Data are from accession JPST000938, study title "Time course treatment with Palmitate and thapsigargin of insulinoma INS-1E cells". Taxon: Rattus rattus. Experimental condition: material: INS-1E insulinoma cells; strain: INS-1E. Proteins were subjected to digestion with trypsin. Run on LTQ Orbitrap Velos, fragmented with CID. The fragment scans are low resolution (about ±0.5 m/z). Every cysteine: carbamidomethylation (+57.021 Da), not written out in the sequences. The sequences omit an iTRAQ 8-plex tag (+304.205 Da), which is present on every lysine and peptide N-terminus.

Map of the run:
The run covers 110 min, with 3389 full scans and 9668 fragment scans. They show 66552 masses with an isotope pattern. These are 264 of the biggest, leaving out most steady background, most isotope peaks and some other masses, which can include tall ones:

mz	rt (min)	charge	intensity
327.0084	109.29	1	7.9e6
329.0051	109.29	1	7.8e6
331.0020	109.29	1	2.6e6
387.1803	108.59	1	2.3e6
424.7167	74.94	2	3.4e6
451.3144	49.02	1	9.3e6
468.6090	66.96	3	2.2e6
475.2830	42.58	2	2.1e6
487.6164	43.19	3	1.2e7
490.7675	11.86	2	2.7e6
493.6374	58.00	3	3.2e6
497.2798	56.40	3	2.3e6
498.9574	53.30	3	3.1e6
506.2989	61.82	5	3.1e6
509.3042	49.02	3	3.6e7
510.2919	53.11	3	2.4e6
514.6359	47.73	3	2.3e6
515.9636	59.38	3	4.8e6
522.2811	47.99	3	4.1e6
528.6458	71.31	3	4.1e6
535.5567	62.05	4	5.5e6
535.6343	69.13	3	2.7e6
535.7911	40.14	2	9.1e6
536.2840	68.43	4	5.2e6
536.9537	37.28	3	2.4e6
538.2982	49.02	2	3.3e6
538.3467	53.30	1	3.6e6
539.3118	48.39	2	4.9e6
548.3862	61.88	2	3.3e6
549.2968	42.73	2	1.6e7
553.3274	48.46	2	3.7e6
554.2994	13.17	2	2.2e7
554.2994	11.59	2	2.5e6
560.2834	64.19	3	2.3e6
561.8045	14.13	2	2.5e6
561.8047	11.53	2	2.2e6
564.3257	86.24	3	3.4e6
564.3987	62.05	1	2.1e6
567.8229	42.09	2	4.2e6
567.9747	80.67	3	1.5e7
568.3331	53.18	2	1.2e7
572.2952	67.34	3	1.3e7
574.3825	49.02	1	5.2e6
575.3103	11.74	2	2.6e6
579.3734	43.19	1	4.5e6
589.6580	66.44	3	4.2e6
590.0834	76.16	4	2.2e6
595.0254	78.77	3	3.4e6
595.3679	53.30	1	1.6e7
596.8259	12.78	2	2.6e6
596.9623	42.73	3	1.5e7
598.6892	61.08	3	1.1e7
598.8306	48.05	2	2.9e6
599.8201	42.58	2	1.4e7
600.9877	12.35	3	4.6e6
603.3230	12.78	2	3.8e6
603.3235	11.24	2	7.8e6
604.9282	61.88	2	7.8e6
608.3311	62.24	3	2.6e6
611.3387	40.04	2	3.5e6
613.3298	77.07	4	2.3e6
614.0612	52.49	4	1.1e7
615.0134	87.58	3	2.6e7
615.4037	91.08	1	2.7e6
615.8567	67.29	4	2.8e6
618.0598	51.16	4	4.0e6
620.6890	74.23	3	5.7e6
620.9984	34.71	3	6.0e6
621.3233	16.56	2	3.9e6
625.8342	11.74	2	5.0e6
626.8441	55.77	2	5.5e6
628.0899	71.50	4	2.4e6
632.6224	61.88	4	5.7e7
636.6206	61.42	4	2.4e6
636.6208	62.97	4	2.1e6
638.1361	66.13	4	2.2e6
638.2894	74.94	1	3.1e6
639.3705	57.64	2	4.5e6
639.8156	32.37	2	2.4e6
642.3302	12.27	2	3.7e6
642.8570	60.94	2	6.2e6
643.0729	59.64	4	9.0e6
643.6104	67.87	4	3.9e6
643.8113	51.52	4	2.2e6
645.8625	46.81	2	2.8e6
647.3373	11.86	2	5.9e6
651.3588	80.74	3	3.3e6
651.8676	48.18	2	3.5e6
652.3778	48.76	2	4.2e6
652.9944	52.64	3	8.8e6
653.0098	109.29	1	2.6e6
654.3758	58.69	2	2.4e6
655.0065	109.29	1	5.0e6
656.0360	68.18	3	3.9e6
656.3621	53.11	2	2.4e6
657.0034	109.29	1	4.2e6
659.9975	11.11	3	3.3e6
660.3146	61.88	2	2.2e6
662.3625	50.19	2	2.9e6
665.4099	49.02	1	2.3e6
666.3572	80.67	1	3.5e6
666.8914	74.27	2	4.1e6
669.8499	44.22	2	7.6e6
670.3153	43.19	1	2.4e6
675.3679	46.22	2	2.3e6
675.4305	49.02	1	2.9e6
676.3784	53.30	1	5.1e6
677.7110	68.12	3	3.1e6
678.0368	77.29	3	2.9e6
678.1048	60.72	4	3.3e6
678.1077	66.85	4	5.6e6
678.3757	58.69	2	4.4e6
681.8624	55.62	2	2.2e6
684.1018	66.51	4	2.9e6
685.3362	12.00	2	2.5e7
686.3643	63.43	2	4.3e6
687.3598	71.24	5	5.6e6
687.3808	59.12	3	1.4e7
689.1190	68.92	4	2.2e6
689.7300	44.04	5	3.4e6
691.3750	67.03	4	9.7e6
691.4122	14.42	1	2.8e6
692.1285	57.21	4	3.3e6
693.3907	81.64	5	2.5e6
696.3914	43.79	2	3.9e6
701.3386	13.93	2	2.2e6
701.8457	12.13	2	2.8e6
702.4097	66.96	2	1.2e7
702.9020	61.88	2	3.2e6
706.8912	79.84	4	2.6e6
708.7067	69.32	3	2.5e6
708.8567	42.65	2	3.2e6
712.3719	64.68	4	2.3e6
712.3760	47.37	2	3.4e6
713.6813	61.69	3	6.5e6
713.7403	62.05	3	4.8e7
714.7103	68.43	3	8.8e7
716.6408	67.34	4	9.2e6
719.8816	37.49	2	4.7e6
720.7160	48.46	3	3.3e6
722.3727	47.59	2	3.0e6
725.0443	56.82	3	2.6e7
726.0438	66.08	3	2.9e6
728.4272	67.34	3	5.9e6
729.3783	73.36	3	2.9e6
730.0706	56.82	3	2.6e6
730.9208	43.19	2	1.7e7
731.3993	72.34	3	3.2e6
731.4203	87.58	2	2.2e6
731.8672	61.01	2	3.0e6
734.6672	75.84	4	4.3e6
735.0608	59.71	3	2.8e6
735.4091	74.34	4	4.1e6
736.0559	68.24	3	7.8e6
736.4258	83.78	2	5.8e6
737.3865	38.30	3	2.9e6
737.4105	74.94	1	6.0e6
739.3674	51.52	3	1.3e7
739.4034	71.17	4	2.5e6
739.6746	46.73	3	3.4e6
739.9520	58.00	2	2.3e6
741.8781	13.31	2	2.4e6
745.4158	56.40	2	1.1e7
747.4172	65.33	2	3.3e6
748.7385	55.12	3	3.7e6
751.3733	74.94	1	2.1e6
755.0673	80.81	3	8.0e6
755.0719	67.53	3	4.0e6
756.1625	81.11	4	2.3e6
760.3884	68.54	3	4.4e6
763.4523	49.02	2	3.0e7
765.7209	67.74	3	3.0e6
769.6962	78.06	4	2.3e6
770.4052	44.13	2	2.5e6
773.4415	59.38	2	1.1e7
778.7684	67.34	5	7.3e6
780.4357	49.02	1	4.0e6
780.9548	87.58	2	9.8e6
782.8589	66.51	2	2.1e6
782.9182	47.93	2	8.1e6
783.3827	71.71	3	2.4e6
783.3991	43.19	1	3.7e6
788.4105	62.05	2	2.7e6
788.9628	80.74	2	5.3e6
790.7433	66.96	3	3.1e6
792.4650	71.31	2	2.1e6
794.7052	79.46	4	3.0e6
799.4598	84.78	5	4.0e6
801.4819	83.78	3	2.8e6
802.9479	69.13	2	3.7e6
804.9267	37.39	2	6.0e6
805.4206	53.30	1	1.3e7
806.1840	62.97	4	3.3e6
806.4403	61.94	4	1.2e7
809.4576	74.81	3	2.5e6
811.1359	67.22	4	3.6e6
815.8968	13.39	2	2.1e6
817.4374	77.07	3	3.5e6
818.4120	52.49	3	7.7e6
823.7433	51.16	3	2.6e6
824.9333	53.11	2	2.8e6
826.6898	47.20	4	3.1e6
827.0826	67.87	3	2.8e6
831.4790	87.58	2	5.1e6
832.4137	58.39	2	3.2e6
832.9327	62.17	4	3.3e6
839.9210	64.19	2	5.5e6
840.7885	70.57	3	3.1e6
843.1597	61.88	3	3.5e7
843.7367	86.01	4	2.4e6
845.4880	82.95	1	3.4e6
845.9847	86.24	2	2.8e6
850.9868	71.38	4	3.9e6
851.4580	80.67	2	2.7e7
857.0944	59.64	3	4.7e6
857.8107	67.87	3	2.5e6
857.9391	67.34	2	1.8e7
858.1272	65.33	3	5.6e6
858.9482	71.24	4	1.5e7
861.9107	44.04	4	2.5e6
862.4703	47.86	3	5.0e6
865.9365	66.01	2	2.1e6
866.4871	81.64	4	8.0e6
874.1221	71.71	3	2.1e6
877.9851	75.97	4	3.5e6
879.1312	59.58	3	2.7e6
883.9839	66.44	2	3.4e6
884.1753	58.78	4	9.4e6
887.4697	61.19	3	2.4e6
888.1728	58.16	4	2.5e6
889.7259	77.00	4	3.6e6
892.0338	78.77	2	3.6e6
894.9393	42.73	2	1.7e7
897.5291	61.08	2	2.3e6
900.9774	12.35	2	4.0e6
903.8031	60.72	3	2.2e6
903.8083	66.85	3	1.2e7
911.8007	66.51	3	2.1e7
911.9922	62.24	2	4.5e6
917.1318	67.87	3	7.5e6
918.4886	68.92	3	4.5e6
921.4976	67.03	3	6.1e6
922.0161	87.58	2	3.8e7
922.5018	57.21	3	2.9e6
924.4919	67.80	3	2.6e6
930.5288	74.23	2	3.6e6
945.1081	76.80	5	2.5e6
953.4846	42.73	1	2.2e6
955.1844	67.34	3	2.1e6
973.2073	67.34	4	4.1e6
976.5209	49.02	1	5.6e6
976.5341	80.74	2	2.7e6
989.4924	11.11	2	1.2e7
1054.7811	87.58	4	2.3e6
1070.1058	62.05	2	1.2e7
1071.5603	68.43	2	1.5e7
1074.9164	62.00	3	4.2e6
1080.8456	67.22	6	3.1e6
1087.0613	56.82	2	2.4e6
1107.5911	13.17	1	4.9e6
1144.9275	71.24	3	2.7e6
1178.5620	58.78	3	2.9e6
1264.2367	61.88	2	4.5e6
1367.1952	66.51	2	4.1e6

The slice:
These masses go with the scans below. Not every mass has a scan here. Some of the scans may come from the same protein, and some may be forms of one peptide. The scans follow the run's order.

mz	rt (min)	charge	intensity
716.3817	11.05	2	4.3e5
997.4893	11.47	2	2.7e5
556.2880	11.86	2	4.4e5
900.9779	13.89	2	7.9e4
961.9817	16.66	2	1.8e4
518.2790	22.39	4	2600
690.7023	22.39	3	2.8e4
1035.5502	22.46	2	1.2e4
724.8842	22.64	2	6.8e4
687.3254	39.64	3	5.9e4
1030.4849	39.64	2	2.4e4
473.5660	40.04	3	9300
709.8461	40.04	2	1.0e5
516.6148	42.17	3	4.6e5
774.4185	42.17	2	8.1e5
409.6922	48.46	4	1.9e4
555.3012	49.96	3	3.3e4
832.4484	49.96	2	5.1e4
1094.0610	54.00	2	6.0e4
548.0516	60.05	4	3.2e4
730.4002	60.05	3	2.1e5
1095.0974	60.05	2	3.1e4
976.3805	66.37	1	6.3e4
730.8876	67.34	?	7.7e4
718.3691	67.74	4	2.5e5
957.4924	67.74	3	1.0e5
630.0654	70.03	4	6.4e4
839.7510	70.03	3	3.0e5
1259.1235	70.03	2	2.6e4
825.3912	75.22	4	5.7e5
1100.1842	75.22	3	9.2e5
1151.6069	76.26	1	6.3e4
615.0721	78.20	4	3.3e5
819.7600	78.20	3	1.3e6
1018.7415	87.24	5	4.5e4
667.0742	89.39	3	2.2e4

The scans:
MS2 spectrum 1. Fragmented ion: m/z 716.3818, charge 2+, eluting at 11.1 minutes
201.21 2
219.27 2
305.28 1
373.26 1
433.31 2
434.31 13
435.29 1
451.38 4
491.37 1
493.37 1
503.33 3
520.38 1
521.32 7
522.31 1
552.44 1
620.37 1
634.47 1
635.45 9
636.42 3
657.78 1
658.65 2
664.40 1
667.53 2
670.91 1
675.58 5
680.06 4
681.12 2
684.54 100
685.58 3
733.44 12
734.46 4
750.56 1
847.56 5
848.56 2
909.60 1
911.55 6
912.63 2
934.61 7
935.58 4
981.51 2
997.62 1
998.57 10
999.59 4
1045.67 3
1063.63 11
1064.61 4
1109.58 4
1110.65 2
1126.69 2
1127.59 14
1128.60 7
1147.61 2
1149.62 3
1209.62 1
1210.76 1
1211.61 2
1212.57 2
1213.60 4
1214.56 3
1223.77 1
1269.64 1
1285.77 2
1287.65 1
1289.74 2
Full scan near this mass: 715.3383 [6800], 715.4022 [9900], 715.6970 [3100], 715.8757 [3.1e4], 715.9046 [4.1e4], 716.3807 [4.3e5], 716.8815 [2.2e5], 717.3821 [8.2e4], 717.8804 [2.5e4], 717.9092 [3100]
Best match: ESPDM(+15.99)TK (high)
Protein: Nucleolysin TIAR (Tial1, A0A9K3Y710, Rattus norvegicus)
Annotated peaks: b1 = 434.31 | b1 13C = 435.29 | y1 = 451.38 | b2-H2O = 503.33 | b2 = 521.32 | b2 13C = 522.31 | y2 = 552.44 | b4 = 733.44 | b4 13C = 734.46 | y5 = 911.55 | y5 13C = 912.63 | y6 = 998.57 | y6 13C = 999.59

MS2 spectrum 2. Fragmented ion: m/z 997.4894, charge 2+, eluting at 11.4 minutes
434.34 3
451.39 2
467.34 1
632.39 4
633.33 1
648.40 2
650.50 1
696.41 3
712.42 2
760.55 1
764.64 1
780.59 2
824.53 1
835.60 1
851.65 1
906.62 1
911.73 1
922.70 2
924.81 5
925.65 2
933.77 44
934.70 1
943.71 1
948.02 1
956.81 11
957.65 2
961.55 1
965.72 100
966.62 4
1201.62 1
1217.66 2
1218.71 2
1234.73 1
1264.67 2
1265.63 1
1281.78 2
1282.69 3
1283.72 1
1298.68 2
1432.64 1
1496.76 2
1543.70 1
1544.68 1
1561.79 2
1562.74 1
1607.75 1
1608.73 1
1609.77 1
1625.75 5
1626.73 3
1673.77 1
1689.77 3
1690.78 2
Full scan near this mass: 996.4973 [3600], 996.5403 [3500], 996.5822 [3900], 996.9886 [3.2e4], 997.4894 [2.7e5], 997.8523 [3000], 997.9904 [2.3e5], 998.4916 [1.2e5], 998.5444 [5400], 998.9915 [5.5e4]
Best match: EM(+15.99)DQTM(+31.99)AANAQK (low)
Protein: UMP-CMP kinase (Cmpk1, Q4KM73, Rattus norvegicus), if the peptide is right
Annotated peaks: y1 = 451.39 | y3-H2O = 632.39 | y3-H2O 13C = 633.33 | y3 = 650.50 | b3 = 696.41 | y5 = 835.60 | y9 = 1298.68

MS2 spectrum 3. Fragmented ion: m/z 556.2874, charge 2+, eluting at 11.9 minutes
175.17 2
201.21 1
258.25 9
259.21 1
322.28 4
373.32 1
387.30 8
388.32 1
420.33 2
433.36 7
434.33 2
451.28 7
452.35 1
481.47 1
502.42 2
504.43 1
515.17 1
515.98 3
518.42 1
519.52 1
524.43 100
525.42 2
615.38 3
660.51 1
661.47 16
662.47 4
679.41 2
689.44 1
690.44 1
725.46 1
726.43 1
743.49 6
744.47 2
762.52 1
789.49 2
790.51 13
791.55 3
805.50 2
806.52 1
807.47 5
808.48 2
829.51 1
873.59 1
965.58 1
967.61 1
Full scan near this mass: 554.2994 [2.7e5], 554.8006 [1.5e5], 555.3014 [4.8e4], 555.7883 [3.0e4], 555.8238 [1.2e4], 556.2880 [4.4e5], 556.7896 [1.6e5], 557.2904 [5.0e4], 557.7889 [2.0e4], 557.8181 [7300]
Best match: unidentified

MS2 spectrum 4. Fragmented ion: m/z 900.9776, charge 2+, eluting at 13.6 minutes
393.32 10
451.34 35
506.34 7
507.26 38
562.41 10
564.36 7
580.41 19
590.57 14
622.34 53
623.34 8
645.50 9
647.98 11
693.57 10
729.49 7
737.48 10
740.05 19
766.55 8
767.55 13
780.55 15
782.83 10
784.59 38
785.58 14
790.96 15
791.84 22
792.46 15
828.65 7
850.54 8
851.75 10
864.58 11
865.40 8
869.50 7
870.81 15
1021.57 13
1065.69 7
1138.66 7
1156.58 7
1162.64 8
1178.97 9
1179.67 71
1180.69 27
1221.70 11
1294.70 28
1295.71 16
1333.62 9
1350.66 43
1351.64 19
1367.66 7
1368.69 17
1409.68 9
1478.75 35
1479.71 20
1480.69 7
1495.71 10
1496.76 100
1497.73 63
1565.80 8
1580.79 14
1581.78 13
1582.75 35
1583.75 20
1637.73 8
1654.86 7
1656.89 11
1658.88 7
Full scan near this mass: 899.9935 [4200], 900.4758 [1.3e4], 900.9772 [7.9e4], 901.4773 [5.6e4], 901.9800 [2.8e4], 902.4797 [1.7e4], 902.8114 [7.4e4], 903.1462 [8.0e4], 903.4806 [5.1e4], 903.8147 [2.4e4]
Best match: SDDNRESLEK (high)
Protein: UMP-CMP kinase (Cmpk1, Q4KM73, Rattus norvegicus)
Annotated peaks: y1 = 451.34 | b2 = 507.26 | y2-H2O = 562.41 | y2 = 580.41 | y7(2+) = 590.57 | b3 = 622.34 | b3 13C = 623.34 | y8(2+) = 647.98 | y3 = 693.57 | y4 = 780.55 | b6 = 1021.57 | y6 = 1065.69 | y7-NH3 = 1162.64 | y7 = 1179.67 | y7 13C = 1180.69 | b8 = 1221.70 | y8 = 1294.70 | y8 13C = 1295.71 | b9-NH3 = 1333.62 | b9 = 1350.66 | b9 13C = 1351.64 | y9 = 1409.68

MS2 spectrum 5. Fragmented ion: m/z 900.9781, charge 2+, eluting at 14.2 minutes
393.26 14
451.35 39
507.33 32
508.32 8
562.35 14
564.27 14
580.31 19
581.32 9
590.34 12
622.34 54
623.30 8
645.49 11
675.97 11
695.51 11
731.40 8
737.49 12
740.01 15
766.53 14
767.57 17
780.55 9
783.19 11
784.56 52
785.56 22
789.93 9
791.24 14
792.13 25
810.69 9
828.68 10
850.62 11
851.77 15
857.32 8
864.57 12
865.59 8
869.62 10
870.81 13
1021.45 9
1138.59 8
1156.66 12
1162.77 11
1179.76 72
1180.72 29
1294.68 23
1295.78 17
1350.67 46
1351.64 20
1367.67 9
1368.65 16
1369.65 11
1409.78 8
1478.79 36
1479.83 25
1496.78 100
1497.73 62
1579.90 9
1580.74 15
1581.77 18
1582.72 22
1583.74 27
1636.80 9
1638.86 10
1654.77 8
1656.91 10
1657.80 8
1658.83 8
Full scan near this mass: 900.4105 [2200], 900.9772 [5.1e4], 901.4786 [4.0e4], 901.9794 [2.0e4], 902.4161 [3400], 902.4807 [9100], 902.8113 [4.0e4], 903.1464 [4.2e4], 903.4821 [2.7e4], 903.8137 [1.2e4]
The same precursor as scan 4. Recurring here: scan 4's b9, y1, y2, y4, y7, y7(2+), y8 and y9.
Best match: SDDNRESLEK (high)
Protein: UMP-CMP kinase (Cmpk1, Q4KM73, Rattus norvegicus)
Annotated peaks: y1 = 451.35 | b2 = 507.33 | b2 13C = 508.32 | y2-H2O = 562.35 | y2 = 580.31 | y2 13C = 581.32 | y7(2+) = 590.34 | b3 = 622.34 | b3 13C = 623.30 | b9(2+) = 675.97 | y4 = 780.55 | b6 = 1021.45 | y7 = 1179.76 | y7 13C = 1180.72 | y8 = 1294.68 | y8 13C = 1295.78 | b9 = 1350.67 | b9 13C = 1351.64 | y9 = 1409.78

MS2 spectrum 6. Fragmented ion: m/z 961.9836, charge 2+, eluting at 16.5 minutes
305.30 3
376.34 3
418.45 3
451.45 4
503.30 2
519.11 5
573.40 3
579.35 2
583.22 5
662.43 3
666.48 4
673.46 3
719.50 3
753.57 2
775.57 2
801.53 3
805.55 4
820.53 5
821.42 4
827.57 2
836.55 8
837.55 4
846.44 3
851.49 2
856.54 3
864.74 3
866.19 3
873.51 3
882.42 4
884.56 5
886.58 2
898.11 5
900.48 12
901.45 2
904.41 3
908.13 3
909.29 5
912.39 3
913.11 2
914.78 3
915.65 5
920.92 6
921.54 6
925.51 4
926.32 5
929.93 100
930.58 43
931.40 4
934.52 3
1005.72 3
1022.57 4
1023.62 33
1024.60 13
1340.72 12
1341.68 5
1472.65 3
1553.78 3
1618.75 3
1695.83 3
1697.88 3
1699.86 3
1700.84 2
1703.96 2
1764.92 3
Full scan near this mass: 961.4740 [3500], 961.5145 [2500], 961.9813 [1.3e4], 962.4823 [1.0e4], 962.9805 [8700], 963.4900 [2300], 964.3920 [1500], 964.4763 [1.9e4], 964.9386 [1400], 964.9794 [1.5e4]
Best match: M(+31.99)DSTEPPYSQK (fairly high)
Protein: Elongation factor 1-alpha 1 (Eef1a1, P62630, Rattus norvegicus)
Annotated peaks: y1 = 451.45 | y2 = 579.35 | b2 = 583.22 | y3 = 666.48 | b5-H2O = 882.42 | b5 = 900.48 | b5 13C = 901.45 | y6-H2O = 1005.72 | y6 = 1023.62 | y6 13C = 1024.60 | y9 = 1340.72 | y9 13C = 1341.68 | b10 = 1472.65

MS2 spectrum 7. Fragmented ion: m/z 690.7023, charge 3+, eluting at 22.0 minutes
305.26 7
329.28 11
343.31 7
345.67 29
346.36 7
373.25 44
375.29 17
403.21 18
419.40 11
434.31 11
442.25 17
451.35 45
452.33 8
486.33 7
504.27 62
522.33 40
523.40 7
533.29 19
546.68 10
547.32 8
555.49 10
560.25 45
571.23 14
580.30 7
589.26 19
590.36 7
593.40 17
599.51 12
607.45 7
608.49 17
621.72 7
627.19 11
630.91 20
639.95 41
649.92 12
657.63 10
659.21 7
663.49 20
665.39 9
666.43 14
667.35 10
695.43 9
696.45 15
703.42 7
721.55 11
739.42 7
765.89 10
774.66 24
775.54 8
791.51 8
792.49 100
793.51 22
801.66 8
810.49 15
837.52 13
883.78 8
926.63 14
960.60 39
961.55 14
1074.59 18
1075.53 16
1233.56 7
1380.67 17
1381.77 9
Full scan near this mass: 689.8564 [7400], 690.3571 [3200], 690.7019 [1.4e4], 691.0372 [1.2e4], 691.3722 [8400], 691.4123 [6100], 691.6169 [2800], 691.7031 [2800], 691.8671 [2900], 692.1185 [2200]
Best match: EVSTAPAGTDM(+15.99)PAAK (high)
Protein: Polycomb protein EED (Eed, A0A8J8YPE2, Rattus norvegicus)
Annotated peaks: y5(2+) = 419.40 | b1 = 434.31 | y1 = 451.35 | y1 13C = 452.33 | y2-H2O = 504.27 | y2 = 522.33 | y2 13C = 523.40 | b2 = 533.29 | b9(2+) = 560.25 | y3 = 593.40 | b10-H2O(2+) = 608.49 | y10-H2O(2+) = 630.91 | y10(2+) = 639.95 | y11-H2O(2+) = 666.43 | b4-H2O = 703.42 | b4 = 721.55 | b12(2+) = 739.42 | b13-H2O(2+) = 765.89 | b5 = 792.49 | b5 13C = 793.51 | y5 = 837.52 | b7 = 960.60 | b7 13C = 961.55 | b10 = 1233.56 | b11 = 1380.67 | b11 13C = 1381.77

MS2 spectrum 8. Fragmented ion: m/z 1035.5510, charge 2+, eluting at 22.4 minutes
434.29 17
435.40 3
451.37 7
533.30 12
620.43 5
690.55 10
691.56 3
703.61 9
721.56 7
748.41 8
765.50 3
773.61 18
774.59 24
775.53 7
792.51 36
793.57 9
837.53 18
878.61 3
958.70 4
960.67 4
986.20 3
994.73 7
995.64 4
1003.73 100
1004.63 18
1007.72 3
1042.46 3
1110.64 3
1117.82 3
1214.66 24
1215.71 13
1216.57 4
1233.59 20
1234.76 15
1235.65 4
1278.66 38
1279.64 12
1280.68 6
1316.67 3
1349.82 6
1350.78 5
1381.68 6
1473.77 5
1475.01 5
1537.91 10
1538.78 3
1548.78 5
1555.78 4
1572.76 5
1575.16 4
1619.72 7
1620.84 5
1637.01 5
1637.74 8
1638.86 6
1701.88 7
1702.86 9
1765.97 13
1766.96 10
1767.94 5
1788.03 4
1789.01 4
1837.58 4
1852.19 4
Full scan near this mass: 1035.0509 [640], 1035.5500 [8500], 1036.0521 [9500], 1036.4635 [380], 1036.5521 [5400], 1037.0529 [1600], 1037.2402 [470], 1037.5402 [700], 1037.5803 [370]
Same neutral mass as scan 7, in a different charge state and at about the same time. Recurring here: that scan's b1, b2, b4, b5, b7, b10, y1 and y5.
Best match: EVSTAPAGTDM(+15.99)PAAK (high)
Protein: Polycomb protein EED (Eed, A0A8J8YPE2, Rattus norvegicus)
Annotated peaks: b1 = 434.29 | b1 13C = 435.40 | y1 = 451.37 | b2 = 533.30 | b3 = 620.43 | y4 = 690.55 | y4 13C = 691.56 | b4-H2O = 703.61 | b4 = 721.56 | b5-H2O = 774.59 | b5-H2O 13C = 775.53 | b5 = 792.51 | b5 13C = 793.57 | y5 = 837.53 | b7 = 960.67 | y8 = 1110.64 | b10 = 1233.59 | b10 13C = 1234.76 | y10 = 1278.66 | y10 13C = 1279.64 | y11 = 1349.82 | y11 13C = 1350.78 | y13 = 1537.91 | y13 13C = 1538.78 | b13 = 1548.78 | b14 = 1619.72 | b14 13C = 1620.84 | y14 = 1637.01

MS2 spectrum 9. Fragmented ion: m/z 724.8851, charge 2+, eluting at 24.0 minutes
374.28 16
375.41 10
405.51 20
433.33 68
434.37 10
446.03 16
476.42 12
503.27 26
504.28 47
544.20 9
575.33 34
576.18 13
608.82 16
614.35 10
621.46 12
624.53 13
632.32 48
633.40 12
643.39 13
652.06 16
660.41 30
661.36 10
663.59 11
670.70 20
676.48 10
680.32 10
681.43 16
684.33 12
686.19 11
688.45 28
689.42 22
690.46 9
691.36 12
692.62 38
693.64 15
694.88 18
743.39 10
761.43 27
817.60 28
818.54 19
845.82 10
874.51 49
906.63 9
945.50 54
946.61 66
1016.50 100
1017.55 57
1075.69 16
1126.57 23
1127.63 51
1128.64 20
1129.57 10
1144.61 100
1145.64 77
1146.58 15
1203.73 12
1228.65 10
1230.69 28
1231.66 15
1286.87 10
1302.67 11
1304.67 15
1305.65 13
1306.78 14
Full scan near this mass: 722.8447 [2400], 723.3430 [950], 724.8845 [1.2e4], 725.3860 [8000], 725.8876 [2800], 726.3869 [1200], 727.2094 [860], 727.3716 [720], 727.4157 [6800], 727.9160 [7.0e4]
Best match: QAALEEEQAR (high)
Protein: Phosphatidylinositol-binding clathrin assembly protein (Picalm, O55012, Rattus norvegicus)
Annotated peaks: y3 = 374.28 | b1 = 433.33 | b1 13C = 434.37 | a2 = 476.42 | y4 = 503.27 | b2 = 504.28 | b3 = 575.33 | b3 13C = 576.18 | y5-H2O = 614.35 | y5 = 632.32 | y5 13C = 633.40 | b4 = 688.45 | y6-H2O = 743.39 | y6 = 761.43 | b5 = 817.60 | b5 13C = 818.54 | y7 = 874.51 | y8 = 945.50 | b6 = 946.61 | y9 = 1016.50 | y9 13C = 1017.55 | b7 = 1075.69 | b8 = 1203.73

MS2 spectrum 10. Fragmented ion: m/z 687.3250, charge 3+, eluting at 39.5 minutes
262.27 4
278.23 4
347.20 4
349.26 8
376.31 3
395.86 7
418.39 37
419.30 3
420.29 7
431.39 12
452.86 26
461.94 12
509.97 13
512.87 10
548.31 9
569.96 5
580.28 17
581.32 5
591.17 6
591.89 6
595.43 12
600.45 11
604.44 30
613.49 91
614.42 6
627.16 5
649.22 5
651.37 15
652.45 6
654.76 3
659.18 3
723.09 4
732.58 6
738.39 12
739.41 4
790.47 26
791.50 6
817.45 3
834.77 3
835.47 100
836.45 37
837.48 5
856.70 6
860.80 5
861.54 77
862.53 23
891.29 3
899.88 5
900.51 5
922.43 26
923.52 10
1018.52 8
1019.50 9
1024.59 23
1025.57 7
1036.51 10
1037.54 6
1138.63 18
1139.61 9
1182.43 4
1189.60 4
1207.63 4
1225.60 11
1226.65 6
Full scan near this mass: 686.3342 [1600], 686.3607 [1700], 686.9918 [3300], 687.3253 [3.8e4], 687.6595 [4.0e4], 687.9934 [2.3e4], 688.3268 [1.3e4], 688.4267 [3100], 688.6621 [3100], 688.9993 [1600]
Best match: AGDELAYNSPSACASSR (high)
Protein: CDK2-associated and cullin domain-containing protein 1 (Cacul1, Q5XI53, Rattus norvegicus)
Annotated peaks: y2 = 262.27 | y3 = 349.26 | b1 = 376.31 | y8(2+) = 418.39 | y4 = 420.29 | b6(2+) = 431.39 | y9-H2O(2+) = 452.86 | y9(2+) = 461.94 | y10-H2O(2+) = 509.97 | b7(2+) = 512.87 | b3 = 548.31 | b8(2+) = 569.96 | y5 = 580.28 | y5 13C = 581.32 | y11(2+) = 600.45 | b9-H2O(2+) = 604.44 | b9(2+) = 613.49 | y6 = 651.37 | y6 13C = 652.45 | y7 = 738.39 | y7 13C = 739.41 | b5 = 790.47 | b5 13C = 791.50 | y8-H2O = 817.45 | y8 = 835.47 | y8 13C = 836.45 | b14(2+) = 856.70 | b6 = 861.54 | b6 13C = 862.53 | b15(2+) = 899.88 | y9 = 922.43 | y9 13C = 923.52 | y10-H2O = 1018.52 | y10-NH3 = 1019.50 | b7 = 1024.59 | b7 13C = 1025.57 | y10 = 1036.51 | y10 13C = 1037.54 | b8 = 1138.63 | b8 13C = 1139.61 | b9-H2O = 1207.63 | b9 = 1225.60 | b9 13C = 1226.65

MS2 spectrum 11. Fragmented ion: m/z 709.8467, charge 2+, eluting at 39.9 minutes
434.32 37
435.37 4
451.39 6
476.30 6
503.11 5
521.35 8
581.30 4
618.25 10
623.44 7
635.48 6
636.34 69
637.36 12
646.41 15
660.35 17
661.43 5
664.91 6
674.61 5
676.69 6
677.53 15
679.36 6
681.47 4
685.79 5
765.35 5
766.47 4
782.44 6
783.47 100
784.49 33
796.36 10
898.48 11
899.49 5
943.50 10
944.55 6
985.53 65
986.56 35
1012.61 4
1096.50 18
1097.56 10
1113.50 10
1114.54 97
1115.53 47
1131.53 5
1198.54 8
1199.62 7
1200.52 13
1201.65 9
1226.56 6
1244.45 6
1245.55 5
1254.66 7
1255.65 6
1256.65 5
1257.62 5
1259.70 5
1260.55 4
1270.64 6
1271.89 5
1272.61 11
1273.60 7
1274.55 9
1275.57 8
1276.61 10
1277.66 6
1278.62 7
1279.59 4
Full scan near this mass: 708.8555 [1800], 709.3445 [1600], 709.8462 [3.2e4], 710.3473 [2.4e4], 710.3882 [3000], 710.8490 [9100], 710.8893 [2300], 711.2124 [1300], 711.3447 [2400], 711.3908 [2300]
Best match: ESDCFSTIR (high)
Protein: BCLAF1 and THRAP3 family member 3 (Bclaf3, B2GUW9, Rattus norvegicus)
Annotated peaks: b1 = 434.32 | b1 13C = 435.37 | y4 = 476.30 | b2 = 521.35 | b3-H2O = 618.25 | y5 = 623.44 | b3 = 636.34 | b3 13C = 637.36 | y6-H2O = 765.35 | y6 = 783.47 | y6 13C = 784.49 | b4 = 796.36 | y7 = 898.48 | y7 13C = 899.49 | b5 = 943.50 | b5 13C = 944.55 | y8 = 985.53 | y8 13C = 986.56 | b6-H2O = 1012.61 | b7-H2O = 1113.50 | b7 = 1131.53 | b8-H2O = 1226.56

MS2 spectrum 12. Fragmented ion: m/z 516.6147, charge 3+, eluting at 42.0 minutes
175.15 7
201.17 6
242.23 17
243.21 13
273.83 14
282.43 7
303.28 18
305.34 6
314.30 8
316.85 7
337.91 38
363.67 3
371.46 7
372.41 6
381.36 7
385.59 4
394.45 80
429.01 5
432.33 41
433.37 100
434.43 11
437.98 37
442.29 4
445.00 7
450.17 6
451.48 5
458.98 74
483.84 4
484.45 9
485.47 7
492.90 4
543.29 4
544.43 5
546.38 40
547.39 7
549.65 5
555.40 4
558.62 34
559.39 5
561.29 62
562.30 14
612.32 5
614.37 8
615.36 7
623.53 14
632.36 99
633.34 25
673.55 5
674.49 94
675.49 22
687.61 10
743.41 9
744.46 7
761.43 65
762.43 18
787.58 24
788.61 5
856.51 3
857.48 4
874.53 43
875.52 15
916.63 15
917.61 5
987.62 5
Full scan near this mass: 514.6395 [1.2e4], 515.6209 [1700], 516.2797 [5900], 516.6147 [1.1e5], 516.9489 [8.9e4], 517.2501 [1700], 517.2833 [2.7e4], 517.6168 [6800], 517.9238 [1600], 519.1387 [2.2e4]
Best match: QLQLEAEEQR (high)
Protein: Leucine rich repeat containing 47 (Lrrc47, F1LT49, Rattus norvegicus)
Annotated peaks: y1 = 175.15 | b2(2+) = 273.83 | y2 = 303.28 | y5(2+) = 316.85 | b3(2+) = 337.91 | y6(2+) = 381.36 | b4(2+) = 394.45 | y3 = 432.33 | b1 = 433.37 | b1 13C = 434.43 | y7(2+) = 437.98 | b5(2+) = 458.98 | y4-H2O = 543.29 | b2 = 546.38 | b2 13C = 547.39 | y9(2+) = 558.62 | y4 = 561.29 | y4 13C = 562.30 | b8-H2O(2+) or y5-H2O = 614.37 | b8(2+) = 623.53 | y5 = 632.36 | y5 13C = 633.34 | b3 = 674.49 | b3 13C = 675.49 | b9(2+) = 687.61 | y6-H2O = 743.41 | y6 = 761.43 | y6 13C = 762.43 | b4 = 787.58 | b4 13C = 788.61 | y7-H2O = 856.51 | y7-NH3 = 857.48 | y7 = 874.53 | y7 13C = 875.52 | b5 = 916.63 | b5 13C = 917.61 | b6 = 987.62

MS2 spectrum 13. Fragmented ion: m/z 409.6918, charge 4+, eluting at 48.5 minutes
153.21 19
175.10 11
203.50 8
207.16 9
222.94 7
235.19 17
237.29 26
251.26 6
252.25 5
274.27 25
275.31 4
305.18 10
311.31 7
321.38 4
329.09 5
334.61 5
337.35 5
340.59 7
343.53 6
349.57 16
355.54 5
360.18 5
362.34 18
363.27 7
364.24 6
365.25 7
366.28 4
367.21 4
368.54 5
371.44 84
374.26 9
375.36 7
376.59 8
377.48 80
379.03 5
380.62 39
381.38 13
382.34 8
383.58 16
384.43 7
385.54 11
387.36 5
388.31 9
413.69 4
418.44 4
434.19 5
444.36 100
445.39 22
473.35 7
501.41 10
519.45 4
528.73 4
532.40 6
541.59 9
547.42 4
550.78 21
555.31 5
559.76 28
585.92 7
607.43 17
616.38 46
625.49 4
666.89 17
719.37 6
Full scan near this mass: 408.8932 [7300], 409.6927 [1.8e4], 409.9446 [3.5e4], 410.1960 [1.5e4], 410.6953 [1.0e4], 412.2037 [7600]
Best match: no reliable match

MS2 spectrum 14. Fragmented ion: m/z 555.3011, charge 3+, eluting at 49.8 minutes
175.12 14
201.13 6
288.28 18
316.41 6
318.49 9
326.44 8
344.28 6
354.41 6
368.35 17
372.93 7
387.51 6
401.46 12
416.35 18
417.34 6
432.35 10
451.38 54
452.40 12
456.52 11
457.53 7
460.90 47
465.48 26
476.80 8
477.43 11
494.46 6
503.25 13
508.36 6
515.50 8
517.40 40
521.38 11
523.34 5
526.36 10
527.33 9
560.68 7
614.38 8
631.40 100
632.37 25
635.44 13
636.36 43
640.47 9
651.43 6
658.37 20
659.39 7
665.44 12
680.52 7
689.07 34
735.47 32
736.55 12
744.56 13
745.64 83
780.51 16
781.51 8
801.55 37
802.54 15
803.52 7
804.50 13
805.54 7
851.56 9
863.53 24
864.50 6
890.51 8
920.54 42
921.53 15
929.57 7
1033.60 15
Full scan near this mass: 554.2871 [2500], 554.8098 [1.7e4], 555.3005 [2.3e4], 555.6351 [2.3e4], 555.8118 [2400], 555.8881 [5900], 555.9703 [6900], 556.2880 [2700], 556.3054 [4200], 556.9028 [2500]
Best match: SEDVQGISQQIR (high)
Protein: Poly [ADP-ribose] polymerase (Parp14, F1LZ05, Rattus norvegicus)
Annotated peaks: y1 = 175.12 | y2 = 288.28 | y5(2+) = 316.41 | y6(2+) = 372.93 | y7(2+) = 401.46 | y3 = 416.35 | y3 13C = 417.34 | y8-H2O(2+) = 456.52 | b6(2+) = 460.90 | y8(2+) = 465.48 | b7-H2O(2+) = 508.36 | b7(2+) = 517.40 | b2 = 521.38 | y4-H2O = 526.36 | y5-NH3 = 614.38 | y5 = 631.40 | y5 13C = 632.37 | b3 = 636.36 | b10(2+) = 689.07 | b4 = 735.47 | b4 13C = 736.55 | y6 = 744.56 | b11(2+) = 745.64 | y7 = 801.55 | y7 13C = 802.54 | b5 = 863.53 | b5 13C = 864.50 | b6 = 920.54 | b6 13C = 921.53 | y8 = 929.57 | b7 = 1033.60

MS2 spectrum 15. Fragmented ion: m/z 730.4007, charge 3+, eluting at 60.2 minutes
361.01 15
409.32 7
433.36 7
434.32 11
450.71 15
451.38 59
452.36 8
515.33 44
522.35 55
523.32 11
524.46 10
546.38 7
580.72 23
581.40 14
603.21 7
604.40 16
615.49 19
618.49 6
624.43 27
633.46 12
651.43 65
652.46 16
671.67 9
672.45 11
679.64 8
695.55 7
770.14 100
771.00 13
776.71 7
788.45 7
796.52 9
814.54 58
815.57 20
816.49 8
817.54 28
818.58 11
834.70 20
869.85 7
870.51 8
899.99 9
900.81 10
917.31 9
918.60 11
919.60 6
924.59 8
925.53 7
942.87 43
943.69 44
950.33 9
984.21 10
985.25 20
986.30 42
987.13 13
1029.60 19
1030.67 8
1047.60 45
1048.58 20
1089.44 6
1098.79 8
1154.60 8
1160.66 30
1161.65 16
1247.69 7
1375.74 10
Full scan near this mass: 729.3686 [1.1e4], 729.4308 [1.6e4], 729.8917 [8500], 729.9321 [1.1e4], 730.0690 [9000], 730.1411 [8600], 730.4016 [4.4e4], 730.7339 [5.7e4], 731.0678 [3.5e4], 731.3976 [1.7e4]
Best match: EAVNVTEISQYEAK (high)
Protein: Family with sequence similarity 169, member A (Fam169a, A0A8I6G2A6, Rattus norvegicus)
Annotated peaks: b5(2+) = 409.32 | y1-H2O = 433.36 | b1 = 434.32 | y1 = 451.38 | y1 13C = 452.36 | b7-H2O(2+) or y6(2+) = 515.33 | y2 = 522.35 | y2 13C = 523.32 | b8(2+) = 580.72 | b3 = 604.40 | b9-H2O(2+) = 615.49 | b9(2+) = 624.43 | y3-H2O = 633.46 | y3 = 651.43 | y3 13C = 652.46 | b10-H2O(2+) = 679.64 | b11(2+) = 770.14 | y4-H2O = 796.52 | y4 = 814.54 | y4 13C = 815.57 | b5 = 817.54 | b5 13C = 818.58 | b12(2+) = 834.70 | b6 = 918.60 | b6 13C = 919.60 | y5-H2O = 924.59 | y6 = 1029.60 | y6 13C = 1030.67 | b7 = 1047.60 | b7 13C = 1048.58 | b8 = 1160.66 | b8 13C = 1161.65 | b9 = 1247.69 | b10 = 1375.74

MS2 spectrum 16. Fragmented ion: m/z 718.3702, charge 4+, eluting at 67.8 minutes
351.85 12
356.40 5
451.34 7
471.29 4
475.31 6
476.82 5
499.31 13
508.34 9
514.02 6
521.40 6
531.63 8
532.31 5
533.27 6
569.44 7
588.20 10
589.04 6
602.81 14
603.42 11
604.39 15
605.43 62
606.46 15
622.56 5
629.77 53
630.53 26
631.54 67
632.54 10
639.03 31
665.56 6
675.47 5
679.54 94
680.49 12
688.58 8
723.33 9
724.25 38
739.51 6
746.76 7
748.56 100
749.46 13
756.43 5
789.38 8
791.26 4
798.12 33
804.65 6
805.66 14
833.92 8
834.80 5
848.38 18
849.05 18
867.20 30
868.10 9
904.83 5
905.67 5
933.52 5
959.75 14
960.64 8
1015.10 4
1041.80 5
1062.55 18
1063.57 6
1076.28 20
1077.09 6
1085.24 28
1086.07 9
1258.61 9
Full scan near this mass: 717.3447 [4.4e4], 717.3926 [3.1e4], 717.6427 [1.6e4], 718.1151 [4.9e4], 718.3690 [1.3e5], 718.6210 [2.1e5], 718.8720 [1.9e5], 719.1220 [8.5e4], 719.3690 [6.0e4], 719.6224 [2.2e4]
Best match: AVEAEEELTVAYGYDHSPPGK (high)
Protein: Histone-lysine N-methyltransferase SETD7 (Setd7, A0A8I6A0F7, Rattus norvegicus)
Annotated peaks: y4(2+) = 351.85 | y1 = 451.34 | b2 = 475.31 | y11(3+) = 499.31 | y2 = 508.34 | y7(2+) = 521.40 | y8(2+) = 602.81 | b3 = 604.39 | y3 = 605.43 | y3 13C = 606.46 | y9(2+) = 631.54 | b9(2+) = 639.03 | b4 = 675.47 | b10-H2O(2+) = 679.54 | b10(2+) = 688.58 | b11(2+) = 724.25 | y11-H2O(2+) = 739.51 | y11(2+) = 748.56 | y5 = 789.38 | y12(2+) = 798.12 | b5 = 804.65 | b12(2+) = 805.66 | b13(2+) = 833.92 | y13(2+) = 848.38 | b6 = 933.52 | b7 = 1062.55 | b7 13C = 1063.57 | b17-H2O(2+) = 1076.28 | b17(2+) = 1085.24 | b9-H2O = 1258.61

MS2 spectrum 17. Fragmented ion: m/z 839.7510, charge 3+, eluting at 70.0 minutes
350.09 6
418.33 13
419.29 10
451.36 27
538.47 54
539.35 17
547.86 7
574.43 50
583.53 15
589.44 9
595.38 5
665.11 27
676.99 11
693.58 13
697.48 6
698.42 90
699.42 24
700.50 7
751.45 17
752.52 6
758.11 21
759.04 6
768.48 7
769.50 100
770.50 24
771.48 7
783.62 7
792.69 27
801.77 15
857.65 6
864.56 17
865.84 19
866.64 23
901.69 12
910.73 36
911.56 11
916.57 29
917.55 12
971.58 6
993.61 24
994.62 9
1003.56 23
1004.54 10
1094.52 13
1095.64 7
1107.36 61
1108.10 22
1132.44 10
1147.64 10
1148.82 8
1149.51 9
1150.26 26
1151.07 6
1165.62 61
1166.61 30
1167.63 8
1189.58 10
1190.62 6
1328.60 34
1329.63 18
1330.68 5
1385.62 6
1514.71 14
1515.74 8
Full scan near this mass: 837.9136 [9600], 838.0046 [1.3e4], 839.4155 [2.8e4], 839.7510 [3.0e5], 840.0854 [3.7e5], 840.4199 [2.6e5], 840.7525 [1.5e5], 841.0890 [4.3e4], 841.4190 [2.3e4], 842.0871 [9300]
Best match: LGEM(+15.99)IETAYGESFACSK (high)
Protein: Threonine synthase-like 1 (Thnsl1, E9PTK4, Rattus norvegicus)
Annotated peaks: b1 = 418.33 | y1 = 451.36 | y2 = 538.47 | y2 13C = 539.35 | b7(2+) = 547.86 | b8-H2O(2+) = 574.43 | b8(2+) = 583.53 | y8(2+) = 595.38 | b9(2+) = 665.11 | y9(2+) = 676.99 | b10(2+) = 693.58 | y3 = 698.42 | y3 13C = 699.42 | b4 = 751.45 | b11(2+) = 758.11 | y4 = 769.50 | y4 13C = 770.50 | b12-H2O(2+) = 792.69 | b12(2+) = 801.77 | b5 = 864.56 | b14-H2O(2+) = 901.69 | b14(2+) = 910.73 | y5 = 916.57 | y5 13C = 917.55 | b6 = 993.61 | b6 13C = 994.62 | y6 = 1003.56 | y6 13C = 1004.54 | b7 = 1094.52 | b7 13C = 1095.64 | b8-H2O = 1147.64 | b8-H2O 13C = 1148.82 | b8 = 1165.62 | b8 13C = 1166.61 | y8 = 1189.58 | y8 13C = 1190.62 | b9 = 1328.60 | b9 13C = 1329.63 | b10 = 1385.62 | b11 = 1514.71 | b11 13C = 1515.74

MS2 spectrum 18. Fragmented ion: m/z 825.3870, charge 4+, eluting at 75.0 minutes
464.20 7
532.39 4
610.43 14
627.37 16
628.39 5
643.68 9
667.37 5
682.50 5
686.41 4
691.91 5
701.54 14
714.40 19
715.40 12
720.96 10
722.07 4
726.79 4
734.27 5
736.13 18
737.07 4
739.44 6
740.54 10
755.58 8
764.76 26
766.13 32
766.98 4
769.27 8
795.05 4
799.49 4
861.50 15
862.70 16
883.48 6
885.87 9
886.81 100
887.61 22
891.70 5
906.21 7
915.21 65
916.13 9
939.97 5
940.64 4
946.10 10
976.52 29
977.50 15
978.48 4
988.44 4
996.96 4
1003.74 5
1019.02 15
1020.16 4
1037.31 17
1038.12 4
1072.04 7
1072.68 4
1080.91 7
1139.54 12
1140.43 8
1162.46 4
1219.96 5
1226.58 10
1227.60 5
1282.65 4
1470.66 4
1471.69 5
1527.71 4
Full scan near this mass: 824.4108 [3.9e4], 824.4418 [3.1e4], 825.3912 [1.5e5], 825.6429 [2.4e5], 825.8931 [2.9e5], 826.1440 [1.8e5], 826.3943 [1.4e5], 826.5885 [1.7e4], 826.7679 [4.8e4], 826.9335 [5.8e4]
Best match: ARPP(+15.99)GQEMVDELQGPFSYDFSYW(+31.99)AR (low) or ARPPGQEM(+15.99)VDELQGPFSYDFSYW(+31.99)AR (very low) or ARP(+15.99)PGQEMVDELQGPFSYDFSYW(+31.99)AR (very low)
Positional isomers that this scan does not fully resolve.
Protein: Nodal modulator 1 (Nomo1, D3ZSA9, Rattus norvegicus)
Annotated peaks for the leading candidate: y3 = 464.20 | b2 = 532.39 | y4 = 627.37 | y4 13C = 628.39 | b10(2+) = 701.54 | y5 = 714.40 | y11(2+) = 736.13 | y12-H2O(2+) = 755.58 | y12(2+) = 764.76 | b11(2+) = 766.13 | b5 = 799.49 | y6 = 861.50 | b13(2+) = 886.81 | b14(2+) = 915.21 | y7 = 976.52 | y7 13C = 977.50 | b16(2+) = 1037.31 | y8 = 1139.54 | y8 13C = 1140.43 | y9 = 1226.58 | y9 13C = 1227.60 | y11 = 1470.66 | y12 = 1527.71

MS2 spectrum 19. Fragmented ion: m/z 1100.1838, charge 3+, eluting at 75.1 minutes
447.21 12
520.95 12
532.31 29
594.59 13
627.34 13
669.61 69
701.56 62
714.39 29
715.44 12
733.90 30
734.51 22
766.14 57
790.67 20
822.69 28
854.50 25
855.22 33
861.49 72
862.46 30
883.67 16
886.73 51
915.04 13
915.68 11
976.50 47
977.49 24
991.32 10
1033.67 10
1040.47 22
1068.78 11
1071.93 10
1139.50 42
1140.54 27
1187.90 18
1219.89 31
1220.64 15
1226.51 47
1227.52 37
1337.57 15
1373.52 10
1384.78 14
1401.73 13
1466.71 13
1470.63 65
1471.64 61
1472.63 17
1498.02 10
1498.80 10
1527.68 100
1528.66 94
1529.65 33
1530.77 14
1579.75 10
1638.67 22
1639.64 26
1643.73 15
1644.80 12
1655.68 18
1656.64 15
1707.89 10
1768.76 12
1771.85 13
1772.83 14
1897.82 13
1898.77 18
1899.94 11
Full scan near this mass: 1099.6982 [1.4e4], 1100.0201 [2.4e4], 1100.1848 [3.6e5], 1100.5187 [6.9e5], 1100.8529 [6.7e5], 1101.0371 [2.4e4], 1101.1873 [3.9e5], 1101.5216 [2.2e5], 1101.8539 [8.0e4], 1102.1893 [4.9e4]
Best match: ARPPGQEM(+15.99)VDELQGPFSYDFSYW(+31.99)AR (medium) or ARPP(+15.99)GQEMVDELQGPFSYDFSYW(+31.99)AR (very low)
Positional isomers that this scan does not fully resolve.
Protein: Nodal modulator 1 (Nomo1, D3ZSA9, Rattus norvegicus)
Annotated peaks for the leading candidate: y3-NH3 = 447.21 | b7(2+) = 520.95 | b2 = 532.31 | b8(2+) = 594.59 | y4 = 627.34 | b10(2+) = 701.56 | y5 = 714.39 | y5 13C = 715.44 | b11(2+) = 766.14 | b12(2+) = 822.69 | y6 = 861.49 | y6 13C = 862.46 | b13(2+) = 886.73 | b14(2+) = 915.04 | y7 = 976.50 | y7 13C = 977.49 | b7 = 1040.47 | y8 = 1139.50 | y8 13C = 1140.54 | b19(2+) = 1219.89 | y9 = 1226.51 | y9 13C = 1227.52 | y10 = 1373.52 | b10 = 1401.73 | y11 = 1470.63 | y11 13C = 1471.64 | y12 = 1527.68 | y12 13C = 1528.66 | y13-NH3 = 1638.67 | y13-NH3 13C = 1639.64 | b12 = 1643.73 | b12 13C = 1644.80 | y13 = 1655.68 | y13 13C = 1656.64 | y14 = 1768.76 | b13 = 1771.85 | b13 13C = 1772.83 | y15 = 1897.82 | y15 13C = 1898.77

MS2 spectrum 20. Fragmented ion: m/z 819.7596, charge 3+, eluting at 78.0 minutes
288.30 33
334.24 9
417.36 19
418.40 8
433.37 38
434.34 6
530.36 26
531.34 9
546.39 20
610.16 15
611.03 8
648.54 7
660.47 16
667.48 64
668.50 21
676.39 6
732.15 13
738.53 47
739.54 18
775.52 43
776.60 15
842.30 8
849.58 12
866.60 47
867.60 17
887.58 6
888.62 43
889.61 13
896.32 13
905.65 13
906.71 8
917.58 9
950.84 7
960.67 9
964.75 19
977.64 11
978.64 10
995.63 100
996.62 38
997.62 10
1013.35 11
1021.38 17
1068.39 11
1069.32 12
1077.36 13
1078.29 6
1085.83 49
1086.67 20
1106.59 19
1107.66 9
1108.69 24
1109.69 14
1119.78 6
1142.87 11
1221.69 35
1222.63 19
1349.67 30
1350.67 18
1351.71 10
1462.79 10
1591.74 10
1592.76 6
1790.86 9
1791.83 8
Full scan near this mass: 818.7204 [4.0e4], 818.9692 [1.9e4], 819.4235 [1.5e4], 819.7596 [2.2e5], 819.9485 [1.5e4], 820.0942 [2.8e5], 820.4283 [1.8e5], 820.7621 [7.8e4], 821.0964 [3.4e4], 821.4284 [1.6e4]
Best match: QLNDLW(+31.99)DQIEQAHLELR (fairly high)
Protein: Cell division cycle 5-like protein (Cdc5l, O08837, Rattus norvegicus)
Annotated peaks: y2 = 288.30 | y5(2+) = 334.24 | y3 = 417.36 | b1 = 433.37 | b1 13C = 434.34 | y4 = 530.36 | y4 13C = 531.34 | y10-H2O(2+) = 610.16 | b3 = 660.47 | y5 = 667.48 | y5 13C = 668.50 | y11(2+) = 676.39 | b9(2+) = 732.15 | y6 = 738.53 | y6 13C = 739.54 | b4 = 775.52 | b4 13C = 776.60 | y13(2+) = 842.30 | y7-NH3 = 849.58 | y7 = 866.60 | y7 13C = 867.60 | b5 = 888.62 | b5 13C = 889.61 | b12(2+) = 896.32 | b13(2+) = 964.75 | y8-H2O = 977.64 | y8 = 995.63 | y8 13C = 996.62 | y16(2+) = 1013.35 | b14(2+) = 1021.38 | b15(2+) = 1085.83 | b6 = 1106.59 | b6 13C = 1107.66 | y9 = 1108.69 | y9 13C = 1109.69 | b7 = 1221.69 | b7 13C = 1222.63 | b8 = 1349.67 | b8 13C = 1350.67 | b9 = 1462.79 | b10 = 1591.74 | b10 13C = 1592.76 | b12 = 1790.86 | b12 13C = 1791.83

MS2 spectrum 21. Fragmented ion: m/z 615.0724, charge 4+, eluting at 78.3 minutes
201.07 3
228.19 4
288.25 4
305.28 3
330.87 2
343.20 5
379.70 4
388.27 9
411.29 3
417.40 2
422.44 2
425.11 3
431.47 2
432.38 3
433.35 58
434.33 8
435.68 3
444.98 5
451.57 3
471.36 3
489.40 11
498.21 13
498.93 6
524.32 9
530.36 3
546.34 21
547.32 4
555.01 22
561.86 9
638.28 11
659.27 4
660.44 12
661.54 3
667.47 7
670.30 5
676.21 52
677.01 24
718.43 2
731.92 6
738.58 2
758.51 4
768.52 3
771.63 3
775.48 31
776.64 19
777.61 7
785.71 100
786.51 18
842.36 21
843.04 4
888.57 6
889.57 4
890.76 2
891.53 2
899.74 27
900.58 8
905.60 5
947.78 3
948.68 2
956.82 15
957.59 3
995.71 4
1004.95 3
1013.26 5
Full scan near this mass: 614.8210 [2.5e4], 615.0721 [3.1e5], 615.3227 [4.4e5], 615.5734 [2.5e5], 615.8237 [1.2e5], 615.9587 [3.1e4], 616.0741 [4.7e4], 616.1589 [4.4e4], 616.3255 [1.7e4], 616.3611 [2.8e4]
The same neutral mass as scan 20, at another charge and at about the same time. Recurring here: scan 20's b9(2+), y2, y3, y4, y5, y6, y8 and y13(2+).
Best match: QLNDLW(+31.99)DQIEQAHLELR (fairly high)
Protein: Cell division cycle 5-like protein (Cdc5l, O08837, Rattus norvegicus)
Annotated peaks: y2 = 288.25 | b4(2+) = 388.27 | y3 = 417.40 | b1 = 433.35 | b1 13C = 434.33 | y8-H2O(2+) = 489.40 | y8(2+) = 498.21 | y12(3+) = 524.32 | y4 = 530.36 | y9(2+) = 555.01 | y13(3+) = 561.86 | y15(3+) = 638.28 | b3 = 660.44 | b3 13C = 661.54 | y5 = 667.47 | b9(2+) = 731.92 | y6 = 738.58 | b4 = 775.48 | b4 13C = 776.64 | y12(2+) = 785.71 | y13(2+) = 842.36 | b5 = 888.57 | b5 13C = 889.57 | y14(2+) = 899.74 | y15(2+) = 956.82 | y8 = 995.71

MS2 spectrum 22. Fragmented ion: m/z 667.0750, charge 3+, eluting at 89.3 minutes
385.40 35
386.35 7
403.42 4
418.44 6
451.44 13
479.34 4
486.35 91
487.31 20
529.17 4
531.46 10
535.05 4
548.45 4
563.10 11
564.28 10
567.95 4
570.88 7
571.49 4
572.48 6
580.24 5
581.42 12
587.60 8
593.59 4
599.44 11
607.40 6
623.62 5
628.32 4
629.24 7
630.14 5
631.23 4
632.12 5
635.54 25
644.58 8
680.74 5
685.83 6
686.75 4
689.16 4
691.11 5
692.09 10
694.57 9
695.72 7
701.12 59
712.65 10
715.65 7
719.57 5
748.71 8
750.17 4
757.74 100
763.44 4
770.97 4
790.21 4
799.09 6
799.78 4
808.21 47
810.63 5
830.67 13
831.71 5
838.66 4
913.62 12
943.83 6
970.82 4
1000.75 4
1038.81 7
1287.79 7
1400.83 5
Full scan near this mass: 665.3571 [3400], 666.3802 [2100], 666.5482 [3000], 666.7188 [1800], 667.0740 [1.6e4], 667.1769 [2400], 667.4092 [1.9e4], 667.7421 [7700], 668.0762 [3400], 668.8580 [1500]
Best match: LLLADLGGTELLTPLR (high)
Protein: von Willebrand factor A domain-containing protein 5A (Vwa5al1, D4A1U8, Rattus norvegicus)
Annotated peaks: y3 = 385.40 | y3 13C = 386.35 | b1 = 418.44 | y4 = 486.35 | y4 13C = 487.31 | b2 = 531.46 | y5-H2O = 581.42 | y5 = 599.44 | b10-H2O(2+) = 635.54 | b3 = 644.58 | b11-H2O(2+) = 692.09 | y6-H2O = 694.57 | b11(2+) = 701.12 | y6 = 712.65 | b4 = 715.65 | b12-H2O(2+) = 748.71 | b12(2+) = 757.74 | b13-H2O(2+) = 799.09 | b13(2+) = 808.21 | b5 = 830.67 | b5 13C = 831.71 | b6 = 943.83 | b7 = 1000.75 | b10 = 1287.79 | b11 = 1400.83

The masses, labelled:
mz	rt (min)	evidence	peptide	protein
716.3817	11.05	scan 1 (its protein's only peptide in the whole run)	ESPDM(+15.99)TK	Tial1 (rests on one peptide)
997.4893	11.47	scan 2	EM(+15.99)DQTM(+31.99)AANAQK (only a guess)	Cmpk1, if the peptide is right
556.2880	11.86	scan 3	no label	-
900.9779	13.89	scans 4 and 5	SDDNRESLEK	Cmpk1
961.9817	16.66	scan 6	M(+31.99)DSTEPPYSQK	Eef1a1
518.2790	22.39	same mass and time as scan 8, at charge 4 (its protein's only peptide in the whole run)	EVSTAPAGTDM(+15.99)PAAK	Eed (rests on one peptide)
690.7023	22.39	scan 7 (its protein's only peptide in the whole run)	EVSTAPAGTDM(+15.99)PAAK	Eed (rests on one peptide)
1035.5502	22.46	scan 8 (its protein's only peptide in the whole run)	EVSTAPAGTDM(+15.99)PAAK	Eed (rests on one peptide)
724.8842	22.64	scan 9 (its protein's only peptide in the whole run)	QAALEEEQAR	Picalm (rests on one peptide)
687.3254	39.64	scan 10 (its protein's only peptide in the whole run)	AGDELAYNSPSACASSR	Cacul1 (rests on one peptide)
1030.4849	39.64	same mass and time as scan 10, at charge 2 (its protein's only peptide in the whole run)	AGDELAYNSPSACASSR	Cacul1 (rests on one peptide)
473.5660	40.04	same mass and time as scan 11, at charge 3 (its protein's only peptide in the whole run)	ESDCFSTIR	Bclaf3 (rests on one peptide)
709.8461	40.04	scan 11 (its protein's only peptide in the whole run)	ESDCFSTIR	Bclaf3 (rests on one peptide)
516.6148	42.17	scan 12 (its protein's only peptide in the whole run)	QLQLEAEEQR	Lrrc47 (rests on one peptide)
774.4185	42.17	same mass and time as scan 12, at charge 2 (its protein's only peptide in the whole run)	QLQLEAEEQR	Lrrc47 (rests on one peptide)
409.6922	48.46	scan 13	no label	-
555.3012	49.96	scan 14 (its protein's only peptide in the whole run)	SEDVQGISQQIR	Parp14 (rests on one peptide)
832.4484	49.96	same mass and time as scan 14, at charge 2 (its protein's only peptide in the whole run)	SEDVQGISQQIR	Parp14 (rests on one peptide)
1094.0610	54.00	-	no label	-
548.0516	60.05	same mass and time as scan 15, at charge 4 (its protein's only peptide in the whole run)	EAVNVTEISQYEAK	Fam169a (rests on one peptide)
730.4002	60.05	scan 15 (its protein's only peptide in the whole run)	EAVNVTEISQYEAK	Fam169a (rests on one peptide)
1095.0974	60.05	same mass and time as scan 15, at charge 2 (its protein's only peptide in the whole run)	EAVNVTEISQYEAK	Fam169a (rests on one peptide)
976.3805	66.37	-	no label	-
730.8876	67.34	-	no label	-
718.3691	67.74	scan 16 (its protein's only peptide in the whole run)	AVEAEEELTVAYGYDHSPPGK	Setd7 (rests on one peptide)
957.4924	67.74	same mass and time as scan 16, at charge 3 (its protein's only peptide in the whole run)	AVEAEEELTVAYGYDHSPPGK	Setd7 (rests on one peptide)
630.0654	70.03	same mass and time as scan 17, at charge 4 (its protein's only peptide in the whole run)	LGEM(+15.99)IETAYGESFACSK	Thnsl1 (rests on one peptide)
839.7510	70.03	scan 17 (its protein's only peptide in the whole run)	LGEM(+15.99)IETAYGESFACSK	Thnsl1 (rests on one peptide)
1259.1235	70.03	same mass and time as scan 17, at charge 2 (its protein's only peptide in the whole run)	LGEM(+15.99)IETAYGESFACSK	Thnsl1 (rests on one peptide)
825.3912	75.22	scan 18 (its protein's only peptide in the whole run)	ARPP(+15.99)GQEMVDELQGPFSYDFSYW(+31.99)AR (site uncertain)	Nomo1 (rests on one peptide)
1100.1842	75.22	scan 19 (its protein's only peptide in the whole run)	ARPPGQEM(+15.99)VDELQGPFSYDFSYW(+31.99)AR (site uncertain)	Nomo1 (rests on one peptide)
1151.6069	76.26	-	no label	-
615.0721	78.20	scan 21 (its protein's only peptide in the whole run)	QLNDLW(+31.99)DQIEQAHLELR	Cdc5l (rests on one peptide)
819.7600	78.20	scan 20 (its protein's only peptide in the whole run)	QLNDLW(+31.99)DQIEQAHLELR	Cdc5l (rests on one peptide)
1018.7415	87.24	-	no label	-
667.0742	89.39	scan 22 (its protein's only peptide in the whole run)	LLLADLGGTELLTPLR	Vwa5al1 (rests on one peptide)